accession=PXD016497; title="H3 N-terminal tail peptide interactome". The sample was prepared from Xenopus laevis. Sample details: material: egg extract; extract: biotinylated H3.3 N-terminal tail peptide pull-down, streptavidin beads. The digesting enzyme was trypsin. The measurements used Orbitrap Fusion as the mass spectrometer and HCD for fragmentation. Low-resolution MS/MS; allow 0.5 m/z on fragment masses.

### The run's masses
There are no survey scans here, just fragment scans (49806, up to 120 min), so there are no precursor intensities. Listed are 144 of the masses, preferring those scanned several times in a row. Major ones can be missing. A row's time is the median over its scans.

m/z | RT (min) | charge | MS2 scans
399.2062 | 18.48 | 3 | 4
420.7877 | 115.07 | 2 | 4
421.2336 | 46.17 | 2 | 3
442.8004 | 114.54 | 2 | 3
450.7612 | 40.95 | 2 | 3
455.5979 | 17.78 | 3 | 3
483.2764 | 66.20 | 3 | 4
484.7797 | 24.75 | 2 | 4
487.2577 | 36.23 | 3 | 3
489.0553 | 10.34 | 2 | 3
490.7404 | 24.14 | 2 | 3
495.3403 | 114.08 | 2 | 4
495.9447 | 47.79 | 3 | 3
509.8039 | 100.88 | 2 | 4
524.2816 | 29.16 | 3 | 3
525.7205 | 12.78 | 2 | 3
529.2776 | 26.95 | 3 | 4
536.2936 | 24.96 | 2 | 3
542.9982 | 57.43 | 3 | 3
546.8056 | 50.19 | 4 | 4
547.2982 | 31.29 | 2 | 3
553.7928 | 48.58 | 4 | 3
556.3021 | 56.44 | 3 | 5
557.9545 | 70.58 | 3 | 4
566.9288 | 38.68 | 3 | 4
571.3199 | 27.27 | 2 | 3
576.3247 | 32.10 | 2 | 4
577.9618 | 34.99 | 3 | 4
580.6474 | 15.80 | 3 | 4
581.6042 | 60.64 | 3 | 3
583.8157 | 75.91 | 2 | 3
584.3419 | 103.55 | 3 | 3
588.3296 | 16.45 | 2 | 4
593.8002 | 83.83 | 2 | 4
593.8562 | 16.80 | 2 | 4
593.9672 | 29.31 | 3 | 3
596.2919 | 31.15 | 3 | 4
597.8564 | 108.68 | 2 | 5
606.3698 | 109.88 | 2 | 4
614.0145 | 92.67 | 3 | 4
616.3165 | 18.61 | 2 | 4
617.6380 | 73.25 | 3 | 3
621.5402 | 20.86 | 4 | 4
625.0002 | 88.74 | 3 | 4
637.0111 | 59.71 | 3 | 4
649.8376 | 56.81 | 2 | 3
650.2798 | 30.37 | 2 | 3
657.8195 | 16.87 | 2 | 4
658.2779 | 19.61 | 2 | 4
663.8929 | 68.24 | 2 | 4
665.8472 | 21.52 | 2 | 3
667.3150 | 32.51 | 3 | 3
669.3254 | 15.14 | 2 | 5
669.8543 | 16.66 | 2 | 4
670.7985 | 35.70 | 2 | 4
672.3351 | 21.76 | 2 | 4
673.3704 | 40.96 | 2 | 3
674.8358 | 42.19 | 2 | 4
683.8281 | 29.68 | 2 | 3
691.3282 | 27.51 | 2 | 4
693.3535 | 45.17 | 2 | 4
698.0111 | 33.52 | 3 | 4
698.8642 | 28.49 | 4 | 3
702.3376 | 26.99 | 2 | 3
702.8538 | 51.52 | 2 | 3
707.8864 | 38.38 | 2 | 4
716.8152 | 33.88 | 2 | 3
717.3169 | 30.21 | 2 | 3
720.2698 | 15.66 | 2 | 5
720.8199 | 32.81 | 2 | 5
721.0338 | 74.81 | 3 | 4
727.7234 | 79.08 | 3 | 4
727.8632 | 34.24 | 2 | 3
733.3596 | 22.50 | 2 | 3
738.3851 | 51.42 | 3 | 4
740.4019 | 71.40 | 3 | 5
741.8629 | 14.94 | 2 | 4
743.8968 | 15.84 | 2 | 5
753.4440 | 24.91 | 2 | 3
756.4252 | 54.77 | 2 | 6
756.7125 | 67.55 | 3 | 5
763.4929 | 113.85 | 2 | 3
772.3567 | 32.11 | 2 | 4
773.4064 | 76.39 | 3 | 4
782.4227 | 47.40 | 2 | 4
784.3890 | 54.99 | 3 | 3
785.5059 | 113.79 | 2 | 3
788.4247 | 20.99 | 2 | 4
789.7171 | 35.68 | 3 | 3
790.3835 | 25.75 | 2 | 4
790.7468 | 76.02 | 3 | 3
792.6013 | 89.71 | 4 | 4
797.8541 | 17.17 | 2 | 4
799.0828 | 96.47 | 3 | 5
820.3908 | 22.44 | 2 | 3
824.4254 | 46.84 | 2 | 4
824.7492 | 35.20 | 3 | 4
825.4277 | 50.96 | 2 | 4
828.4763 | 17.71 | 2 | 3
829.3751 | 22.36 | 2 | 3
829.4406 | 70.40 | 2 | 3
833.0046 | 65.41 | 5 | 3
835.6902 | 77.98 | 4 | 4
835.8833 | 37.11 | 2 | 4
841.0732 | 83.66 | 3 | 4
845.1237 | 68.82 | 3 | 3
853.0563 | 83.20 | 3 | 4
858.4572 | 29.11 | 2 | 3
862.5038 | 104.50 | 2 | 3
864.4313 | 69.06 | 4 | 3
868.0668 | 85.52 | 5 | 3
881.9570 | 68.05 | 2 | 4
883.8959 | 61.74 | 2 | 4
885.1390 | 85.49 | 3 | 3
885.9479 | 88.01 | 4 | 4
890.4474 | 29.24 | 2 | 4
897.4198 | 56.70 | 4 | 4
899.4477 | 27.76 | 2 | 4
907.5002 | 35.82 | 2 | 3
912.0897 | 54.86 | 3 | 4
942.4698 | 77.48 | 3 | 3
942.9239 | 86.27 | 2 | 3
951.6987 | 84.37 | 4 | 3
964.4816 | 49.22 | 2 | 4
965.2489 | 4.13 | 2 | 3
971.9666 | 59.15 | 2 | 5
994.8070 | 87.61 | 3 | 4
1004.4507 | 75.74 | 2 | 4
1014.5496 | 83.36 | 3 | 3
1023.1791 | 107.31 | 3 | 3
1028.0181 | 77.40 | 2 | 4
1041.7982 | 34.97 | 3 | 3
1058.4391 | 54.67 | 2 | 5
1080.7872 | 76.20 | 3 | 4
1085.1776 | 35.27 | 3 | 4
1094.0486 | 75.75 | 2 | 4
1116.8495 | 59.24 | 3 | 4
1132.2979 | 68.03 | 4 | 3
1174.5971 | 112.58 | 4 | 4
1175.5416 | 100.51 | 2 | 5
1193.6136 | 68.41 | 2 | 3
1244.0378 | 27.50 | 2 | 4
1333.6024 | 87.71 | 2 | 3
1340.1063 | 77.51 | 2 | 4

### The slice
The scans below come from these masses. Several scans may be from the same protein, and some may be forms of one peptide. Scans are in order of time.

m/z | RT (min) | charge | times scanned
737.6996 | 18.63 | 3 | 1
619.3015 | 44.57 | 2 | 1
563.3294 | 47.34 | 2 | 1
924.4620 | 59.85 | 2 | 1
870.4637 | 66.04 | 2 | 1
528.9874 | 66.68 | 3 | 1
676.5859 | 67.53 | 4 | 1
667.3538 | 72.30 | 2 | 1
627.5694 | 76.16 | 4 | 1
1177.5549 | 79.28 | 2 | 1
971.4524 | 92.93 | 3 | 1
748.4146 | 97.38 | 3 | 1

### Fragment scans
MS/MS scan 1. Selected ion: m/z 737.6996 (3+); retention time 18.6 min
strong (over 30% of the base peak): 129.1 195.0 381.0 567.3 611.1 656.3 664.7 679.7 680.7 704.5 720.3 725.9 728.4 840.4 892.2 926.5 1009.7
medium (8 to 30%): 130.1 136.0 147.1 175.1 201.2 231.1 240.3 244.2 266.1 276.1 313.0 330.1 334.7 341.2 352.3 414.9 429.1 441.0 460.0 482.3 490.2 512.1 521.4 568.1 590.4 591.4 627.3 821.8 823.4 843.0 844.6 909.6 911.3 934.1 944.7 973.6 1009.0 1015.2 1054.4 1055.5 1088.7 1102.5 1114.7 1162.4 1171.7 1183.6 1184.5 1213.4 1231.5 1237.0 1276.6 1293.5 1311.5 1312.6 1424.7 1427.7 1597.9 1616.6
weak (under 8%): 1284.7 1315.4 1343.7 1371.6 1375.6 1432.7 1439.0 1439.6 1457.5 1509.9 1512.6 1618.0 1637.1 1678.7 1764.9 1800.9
Annotated peaks: 147.1 [y1] | 276.1 [y2] | 521.4 [y5] | 840.4 [y7] | 1054.4 [y9] | 1183.6 [y10] | 1311.5 [y11] | 656.3 [y11++] | 1424.7 [y12] | 892.2 [y16++] | 973.6 [y17++] | 1009.0 [y18++] | 195.0 [b2] | 266.1 [b3] | 429.1 [b4] | 1371.6 [b13] | 129.1 [y1-H2O] | 823.4 [y7-NH3] | 1678.7 [y15-NH3] | 1764.9 [y16-H2O] | 1343.7 [a13] | 136.0 [imm. Y] | 1055.5 [y9 13C] | 1312.6 [y11 13C]
Possible peptides:
1) GHAYSVTALKEVDYRGGMEK - firm
Protein: Calpain-1 catalytic subunit (capn11.L, Q6PAF2)

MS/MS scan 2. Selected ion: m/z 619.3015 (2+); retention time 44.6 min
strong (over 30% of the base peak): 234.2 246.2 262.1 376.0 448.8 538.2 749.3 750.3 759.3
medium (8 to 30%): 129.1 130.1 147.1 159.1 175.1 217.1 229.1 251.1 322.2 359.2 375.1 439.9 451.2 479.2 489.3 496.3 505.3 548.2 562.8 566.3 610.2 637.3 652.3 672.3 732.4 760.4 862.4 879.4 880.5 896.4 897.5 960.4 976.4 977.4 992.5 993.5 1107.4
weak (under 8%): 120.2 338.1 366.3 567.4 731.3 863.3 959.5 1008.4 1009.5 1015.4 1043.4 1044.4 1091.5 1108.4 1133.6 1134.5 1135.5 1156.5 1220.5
Annotated peaks: 175.1 [y1] | 246.2 [y2] | 652.3 [y5] | 749.3 [y6] | 375.1 [y6++] | 862.4 [y7] | 976.4 [y8] | 262.1 [b2] | 376.0 [b3] | 992.5 [b8] | 229.1 [y2-NH3] | 366.3 [y6-H2O++] | 959.5 [y8-NH3] | 359.2 [b3-NH3] | 234.2 [a2] | 610.2 [precursor-H2O++] | 750.3 [y6 13C] | 863.3 [y7 13C] | 993.5 [b8 13C]
Possible peptides:
1) NFNLPYQDAR - firm
Protein: ATP-binding cassette sub-family F member 1 (abcf1.L, Q66J73)

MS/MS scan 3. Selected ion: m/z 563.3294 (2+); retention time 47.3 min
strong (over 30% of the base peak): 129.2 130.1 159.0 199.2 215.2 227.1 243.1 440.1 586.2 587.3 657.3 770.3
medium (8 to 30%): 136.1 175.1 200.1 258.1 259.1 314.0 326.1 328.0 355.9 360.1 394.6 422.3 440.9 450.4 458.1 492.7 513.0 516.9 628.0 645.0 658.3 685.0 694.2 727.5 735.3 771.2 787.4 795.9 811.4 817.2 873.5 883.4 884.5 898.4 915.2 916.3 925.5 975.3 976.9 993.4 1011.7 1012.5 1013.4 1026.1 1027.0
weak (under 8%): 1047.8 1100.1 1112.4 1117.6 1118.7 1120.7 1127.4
Annotated peaks: 360.1 [y3] | 586.2 [y5] | 657.3 [y6] | 770.3 [y7] | 883.4 [y8] | 1012.5 [y9] | 243.1 [b2] | 215.2 [a2] | 587.3 [y5 13C] | 658.3 [y6 13C] | 771.2 [y7 13C] | 884.5 [y8 13C] | 1013.4 [y9 13C]
Possible peptides:
1) IEILAPEVNK - firm
Protein: Pre-mRNA-splicing factor 18 (prpf18, Q5EAV6)

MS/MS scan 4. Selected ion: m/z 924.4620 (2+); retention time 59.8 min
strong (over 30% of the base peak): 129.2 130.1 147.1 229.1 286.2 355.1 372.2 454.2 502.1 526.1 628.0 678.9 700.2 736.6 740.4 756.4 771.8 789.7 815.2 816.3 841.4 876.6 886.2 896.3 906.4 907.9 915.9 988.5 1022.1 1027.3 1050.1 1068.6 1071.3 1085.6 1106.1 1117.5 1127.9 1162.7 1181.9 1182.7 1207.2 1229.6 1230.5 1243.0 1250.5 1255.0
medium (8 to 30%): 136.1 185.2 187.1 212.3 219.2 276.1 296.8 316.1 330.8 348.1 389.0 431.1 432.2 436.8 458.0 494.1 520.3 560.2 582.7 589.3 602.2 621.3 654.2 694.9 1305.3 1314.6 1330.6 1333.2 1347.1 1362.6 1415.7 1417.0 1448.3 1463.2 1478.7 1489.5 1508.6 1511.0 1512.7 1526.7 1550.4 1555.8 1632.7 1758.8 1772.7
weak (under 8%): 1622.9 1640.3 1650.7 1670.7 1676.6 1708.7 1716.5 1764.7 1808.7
Annotated peaks: 147.1 [y1] | 502.1 [y4] | 589.3 [y5] | 815.2 [y7] | 886.2 [y8] | 494.1 [y9++] | 1229.6 [y11] | 1415.7 [y13] | 187.1 [b2] | 286.2 [b3] | 520.3 [b5] | 276.1 [y2-H2O] | 348.1 [y3-NH3] | 1772.7 [y16-H2O] | 1526.7 [a15] | 816.3 [y7 13C] | 1230.5 [y11 13C]
Possible peptides:
1) GEVFSVLETAPESHAFK - firm
Protein: (E3-independent) E2 ubiquitin-conjugating enzyme (LOC108701130, A0A8J1LUY0)

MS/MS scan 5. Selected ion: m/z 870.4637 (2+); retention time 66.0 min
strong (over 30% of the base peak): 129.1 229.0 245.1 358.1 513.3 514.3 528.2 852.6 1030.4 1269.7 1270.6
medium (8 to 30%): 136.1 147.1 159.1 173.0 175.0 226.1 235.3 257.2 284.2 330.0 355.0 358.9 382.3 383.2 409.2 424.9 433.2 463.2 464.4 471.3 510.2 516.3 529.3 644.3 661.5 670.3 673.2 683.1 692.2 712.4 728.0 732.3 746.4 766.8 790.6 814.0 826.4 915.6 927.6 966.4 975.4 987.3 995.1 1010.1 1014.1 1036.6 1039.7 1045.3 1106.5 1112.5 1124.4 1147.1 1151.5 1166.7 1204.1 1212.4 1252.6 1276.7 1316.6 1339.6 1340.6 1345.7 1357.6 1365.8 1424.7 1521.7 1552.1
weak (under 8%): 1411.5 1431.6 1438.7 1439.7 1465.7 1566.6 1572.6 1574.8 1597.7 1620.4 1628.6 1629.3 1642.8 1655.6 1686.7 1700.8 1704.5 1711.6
Annotated peaks: 147.1 [y1] | 712.4 [y7] | 1269.7 [y13] | 692.2 [y14++] | 229.0 [b2] | 358.1 [b3] | 471.3 [b4] | 1212.4 [b12] | 1465.7 [b15] | 129.1 [y1-H2O] | 257.2 [y2-H2O] | 1252.6 [y13-NH3] | 1365.8 [y14-NH3] | 510.2 [b5-H2O] | 330.0 [a3] | 528.2 [y5 or b5] | 1270.6 [y13 13C]
Possible peptides:
1) (ac)-ADEIGNGDTLALPVGKK - firm
Protein: Zinc finger protein 346 (XELAEV_18017314mg, A0A974HSL4)

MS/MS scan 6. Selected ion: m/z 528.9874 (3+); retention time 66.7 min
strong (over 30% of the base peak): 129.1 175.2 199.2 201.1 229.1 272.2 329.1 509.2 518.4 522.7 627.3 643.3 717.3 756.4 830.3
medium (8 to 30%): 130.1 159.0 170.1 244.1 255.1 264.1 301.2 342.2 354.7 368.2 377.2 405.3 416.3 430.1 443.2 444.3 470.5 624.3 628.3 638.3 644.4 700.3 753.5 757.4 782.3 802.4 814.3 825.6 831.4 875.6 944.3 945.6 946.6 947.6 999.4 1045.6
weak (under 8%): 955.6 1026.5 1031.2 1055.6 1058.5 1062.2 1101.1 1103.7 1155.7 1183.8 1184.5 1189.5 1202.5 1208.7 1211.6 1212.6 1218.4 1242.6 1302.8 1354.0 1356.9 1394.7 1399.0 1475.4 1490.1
Annotated peaks: 175.2 [y1] | 329.1 [y3] | 430.1 [y4] | 264.1 [y5++] | 753.5 [y7] | 377.2 [y7++] | 522.7 [y10++] | 1356.9 [y13] | 229.1 [b2] | 342.2 [b3] | 638.3 [b6] | 945.6 [b9] | 1058.5 [b10] | 1354.0 [b13] | 1026.5 [y10-H2O] | 201.1 [a2] | 368.2 [b7++ or y7-H2O++] | 946.6 [b9 13C]
Possible peptides:
1) DILAKPPPLLPTPGR - firm
Protein: LOC733419 protein (LOC733419, Q32NA9)

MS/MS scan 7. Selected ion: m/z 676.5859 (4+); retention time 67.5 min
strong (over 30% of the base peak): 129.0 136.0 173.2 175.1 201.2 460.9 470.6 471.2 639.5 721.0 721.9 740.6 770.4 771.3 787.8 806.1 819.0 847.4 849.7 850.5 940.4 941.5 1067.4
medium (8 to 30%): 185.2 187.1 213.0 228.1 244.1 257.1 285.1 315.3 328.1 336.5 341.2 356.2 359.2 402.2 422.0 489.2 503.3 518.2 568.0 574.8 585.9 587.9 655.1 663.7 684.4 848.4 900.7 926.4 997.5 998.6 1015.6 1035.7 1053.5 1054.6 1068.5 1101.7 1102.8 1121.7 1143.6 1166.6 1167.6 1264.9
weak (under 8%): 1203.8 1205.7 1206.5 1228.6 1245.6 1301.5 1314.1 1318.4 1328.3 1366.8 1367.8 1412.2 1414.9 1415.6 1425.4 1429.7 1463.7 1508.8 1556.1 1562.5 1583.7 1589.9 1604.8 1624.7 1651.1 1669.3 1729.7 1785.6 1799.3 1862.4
Annotated peaks: 175.1 [y1] | 460.9 [y7++] | 1035.7 [y8] | 518.2 [y8++] | 574.8 [y9++] | 639.5 [y10++] | 721.0 [y11++] | 770.4 [y12++] | 819.0 [y13++] | 847.4 [y14++] | 1053.5 [y18++] | 201.2 [b2] | 1067.4 [b10] | 1264.9 [b22++] | 1245.6 [b12-H2O] | 173.2 [a2] | 136.0 [imm. Y] | 1068.5 [b10 13C]
Possible peptides:
1) VTYHPEGPEGPVYEIDFTPPFRR - firm
Protein: Lysine--tRNA ligase (kars1.S, Q7ZWY9)

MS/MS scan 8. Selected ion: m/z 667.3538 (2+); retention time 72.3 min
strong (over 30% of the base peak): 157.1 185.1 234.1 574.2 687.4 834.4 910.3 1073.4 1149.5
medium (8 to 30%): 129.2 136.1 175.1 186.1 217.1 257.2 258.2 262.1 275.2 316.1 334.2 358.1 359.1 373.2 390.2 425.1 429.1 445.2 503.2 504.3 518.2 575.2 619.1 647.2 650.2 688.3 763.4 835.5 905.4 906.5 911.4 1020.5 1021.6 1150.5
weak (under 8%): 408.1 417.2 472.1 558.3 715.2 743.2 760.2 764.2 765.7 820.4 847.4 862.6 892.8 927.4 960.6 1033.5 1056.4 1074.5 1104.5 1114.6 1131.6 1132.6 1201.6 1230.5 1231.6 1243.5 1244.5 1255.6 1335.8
Annotated peaks: 275.2 [y2] | 390.2 [y3] | 503.2 [y4] | 574.2 [y5] | 687.4 [y6] | 834.4 [y7] | 905.4 [y8] | 1020.5 [y9] | 1149.5 [y10] | 185.1 [b2] | 429.1 [b4] | 647.2 [b6] | 760.2 [b7] | 257.2 [y2-H2O] | 258.2 [y2-NH3] | 373.2 [y3-NH3] | 1131.6 [y10-H2O] | 157.1 [a2] | 472.1 [a5] | 504.3 [y4 13C] | 575.2 [y5 13C] | 688.3 [y6 13C] | 835.5 [y7 13C] | 1150.5 [y10 13C]
Possible peptides:
1) ALEDAFLAIDQK - firm
Protein: Protein phosphatase 1G (ppm1g.S, Q7ZYR7)

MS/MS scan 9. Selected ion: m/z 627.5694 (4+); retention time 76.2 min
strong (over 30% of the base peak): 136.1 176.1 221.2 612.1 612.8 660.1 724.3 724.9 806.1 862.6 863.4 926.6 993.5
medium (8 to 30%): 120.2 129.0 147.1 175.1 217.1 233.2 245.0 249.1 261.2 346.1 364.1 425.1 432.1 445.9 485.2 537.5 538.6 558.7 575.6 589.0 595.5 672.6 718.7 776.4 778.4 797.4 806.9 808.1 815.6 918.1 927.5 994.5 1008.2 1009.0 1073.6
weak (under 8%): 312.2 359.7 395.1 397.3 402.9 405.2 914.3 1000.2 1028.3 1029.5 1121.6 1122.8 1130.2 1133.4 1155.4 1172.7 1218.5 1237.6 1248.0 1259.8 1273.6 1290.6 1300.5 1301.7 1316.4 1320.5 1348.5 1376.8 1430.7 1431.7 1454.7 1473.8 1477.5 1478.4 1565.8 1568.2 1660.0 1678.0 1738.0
Annotated peaks: 175.1 [y1] | 538.6 [y10++] | 359.7 [y10+++] | 595.5 [y11++] | 397.3 [y11+++] | 724.3 [y13++] | 806.1 [y14++] | 862.6 [y15++] | 575.6 [y15+++] | 926.6 [y16++] | 1008.2 [y17++] | 672.6 [y17+++] | 1130.2 [y19++] | 249.1 [b2] | 364.1 [b3] | 778.4 [b20+++] | 346.1 [b3-H2O] | 221.2 [a2] | 660.1 [y12++ or b10++] | 797.4 [y14-NH3++ or y14-H2O++] | 120.2 [imm. F] | 136.1 [imm. Y]
Possible peptides:
1) FTDEYQLYEELGKGAFSVVRR - fair
2) FTDEYQLYEEIGKGAFSVVRR - speculative
The sequence fits with Ile and with Leu.
Protein: calcium/calmodulin-dependent protein kinase (camk2g.L, A0A974CER1)

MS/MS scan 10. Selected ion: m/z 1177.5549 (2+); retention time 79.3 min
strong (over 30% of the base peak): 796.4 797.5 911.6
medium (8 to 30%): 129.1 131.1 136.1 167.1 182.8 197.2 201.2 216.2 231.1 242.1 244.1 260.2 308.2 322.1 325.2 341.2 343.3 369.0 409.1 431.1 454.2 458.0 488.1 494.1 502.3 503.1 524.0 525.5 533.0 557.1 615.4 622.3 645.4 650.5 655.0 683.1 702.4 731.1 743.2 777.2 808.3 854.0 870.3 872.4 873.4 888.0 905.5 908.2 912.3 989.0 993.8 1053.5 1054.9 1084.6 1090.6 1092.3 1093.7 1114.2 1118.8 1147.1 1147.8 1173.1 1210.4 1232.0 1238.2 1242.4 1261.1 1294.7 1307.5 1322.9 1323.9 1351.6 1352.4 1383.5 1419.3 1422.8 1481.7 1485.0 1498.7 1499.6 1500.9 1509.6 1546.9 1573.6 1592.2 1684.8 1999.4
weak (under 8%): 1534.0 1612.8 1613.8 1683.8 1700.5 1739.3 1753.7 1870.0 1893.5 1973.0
Annotated peaks: 796.4 [y6] | 911.6 [y7] | 1383.5 [y11] | 1498.7 [y12] | 1753.7 [y15] | 242.1 [b2] | 343.3 [b3] | 743.2 [b7] | 129.1 [y1-H2O] | 1481.7 [y12-NH3] | 325.2 [b3-H2O] | 454.2 [b4-H2O] | 1870.0 [a17] | 136.1 [imm. Y] | 1499.6 [y12 13C]
Possible peptides:
1) LQTEEAAIDEETLDPNQYFK - good
Protein: Lysine--tRNA ligase (kars1.S, Q7ZWY9)

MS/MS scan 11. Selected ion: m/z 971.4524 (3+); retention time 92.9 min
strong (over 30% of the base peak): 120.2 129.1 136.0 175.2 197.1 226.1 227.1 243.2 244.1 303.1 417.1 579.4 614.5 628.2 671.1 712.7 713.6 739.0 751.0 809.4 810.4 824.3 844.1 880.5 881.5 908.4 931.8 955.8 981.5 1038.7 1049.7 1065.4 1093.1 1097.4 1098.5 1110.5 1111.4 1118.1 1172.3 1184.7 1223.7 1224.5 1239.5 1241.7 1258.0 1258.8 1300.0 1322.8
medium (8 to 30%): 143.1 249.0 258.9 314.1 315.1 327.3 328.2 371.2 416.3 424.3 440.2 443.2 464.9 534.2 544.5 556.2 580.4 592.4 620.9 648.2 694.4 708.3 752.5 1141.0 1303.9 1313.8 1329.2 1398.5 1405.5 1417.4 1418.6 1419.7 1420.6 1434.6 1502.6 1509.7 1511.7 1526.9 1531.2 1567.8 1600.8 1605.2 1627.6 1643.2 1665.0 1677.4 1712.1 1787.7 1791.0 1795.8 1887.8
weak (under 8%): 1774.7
Annotated peaks: 175.2 [y1] | 303.1 [y2] | 416.3 [y3] | 579.4 [y4] | 708.3 [y5] | 809.4 [y6] | 880.5 [y7] | 981.5 [y8] | 1110.5 [y9] | 1239.5 [y10] | 1600.8 [y13] | 713.6 [b12++] | 1509.7 [b13-NH3] | 120.2 [imm. F] | 136.0 [imm. Y] | 580.4 [y4 13C] | 1111.4 [y9 13C]
Possible peptides:
1) IGFFNQQYADQLTM(ox)EETATEYLQR - firm
Protein: ATP-binding cassette sub-family F member 1 (abcf1.L, Q66J73)

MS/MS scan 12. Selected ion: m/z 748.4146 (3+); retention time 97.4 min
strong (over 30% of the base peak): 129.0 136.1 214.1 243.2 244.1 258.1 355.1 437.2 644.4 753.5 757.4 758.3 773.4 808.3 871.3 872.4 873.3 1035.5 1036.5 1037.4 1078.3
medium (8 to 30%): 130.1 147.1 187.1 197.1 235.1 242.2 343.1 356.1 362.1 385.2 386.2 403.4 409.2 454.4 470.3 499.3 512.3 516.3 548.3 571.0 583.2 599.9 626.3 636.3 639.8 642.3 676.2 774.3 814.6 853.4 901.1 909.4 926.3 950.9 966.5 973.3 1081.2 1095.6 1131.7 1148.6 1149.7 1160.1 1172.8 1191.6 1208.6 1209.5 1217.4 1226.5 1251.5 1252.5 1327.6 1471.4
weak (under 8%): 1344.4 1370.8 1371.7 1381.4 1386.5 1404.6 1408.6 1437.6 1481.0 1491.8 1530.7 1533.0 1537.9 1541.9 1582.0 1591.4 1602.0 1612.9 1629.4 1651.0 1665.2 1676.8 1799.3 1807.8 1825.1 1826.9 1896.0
Annotated peaks: 147.1 [y1] | 516.3 [y4] | 644.4 [y5] | 773.4 [y6] | 872.4 [y7] | 1035.5 [y8] | 1148.6 [y9] | 639.8 [y10++] | 1676.8 [y14] | 242.2 [b2] | 355.1 [b3] | 454.4 [b4] | 753.5 [b7] | 966.5 [b9] | 1095.6 [b10] | 548.3 [b10++] | 1208.6 [b11] | 1371.7 [b12] | 129.0 [y1-H2O] | 258.1 [y2-NH3] | 385.2 [y3-H2O] | 499.3 [y4-NH3] | 626.3 [y5-H2O] | 1191.6 [b11-NH3] | 214.1 [a2] | 437.2 [b4-NH3 or y7++] | 136.1 [imm. Y] | 774.3 [y6 13C] | 873.3 [y7 13C] | 1036.5 [y8 13C] | 1209.5 [b11 13C]
Possible peptides:
1) QLLVLGEVNELYVEQLQQK - firm
Protein: Hamartin isoform X1 (tsc1.S, A0A8J0TG50)

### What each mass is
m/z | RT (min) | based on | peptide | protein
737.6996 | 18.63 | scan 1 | GHAYSVTALKEVDYRGGMEK | capn11.L
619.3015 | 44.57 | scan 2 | NFNLPYQDAR | abcf1.L
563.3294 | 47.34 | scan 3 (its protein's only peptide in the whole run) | IEILAPEVNK | prpf18 (rests on one peptide)
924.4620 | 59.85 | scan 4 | GEVFSVLETAPESHAFK | (E3-independent) E2 ubiquitin-conjugating enzyme (A0A8J1LUY0)
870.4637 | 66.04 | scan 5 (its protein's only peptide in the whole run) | (ac)-ADEIGNGDTLALPVGKK | Zinc finger protein 346 (A0A974HSL4) (rests on one peptide)
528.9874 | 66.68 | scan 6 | DILAKPPPLLPTPGR | LOC733419 protein (Q32NA9)
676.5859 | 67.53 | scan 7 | VTYHPEGPEGPVYEIDFTPPFRR | kars1.S
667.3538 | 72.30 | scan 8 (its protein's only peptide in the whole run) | ALEDAFLAIDQK | ppm1g.S (rests on one peptide)
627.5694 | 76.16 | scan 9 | FTDEYQLYEELGKGAFSVVRR (I or L uncertain) | camk2g.L
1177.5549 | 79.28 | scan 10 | LQTEEAAIDEETLDPNQYFK | kars1.S
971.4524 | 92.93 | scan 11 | IGFFNQQYADQLTM(ox)EETATEYLQR | abcf1.L
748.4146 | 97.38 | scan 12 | QLLVLGEVNELYVEQLQQK | tsc1.S

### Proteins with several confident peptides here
- Scans 2 and 11: 2 peptides of ATP-binding cassette sub-family F member 1 (abcf1.L, Q66J73). These scans cover residues 731-764 of its 888 residues.
- Scans 7 and 10: 2 peptides of Lysine--tRNA ligase (kars1.S, Q7ZWY9). These scans cover residues 72-91 and 383-405 of its 605 residues.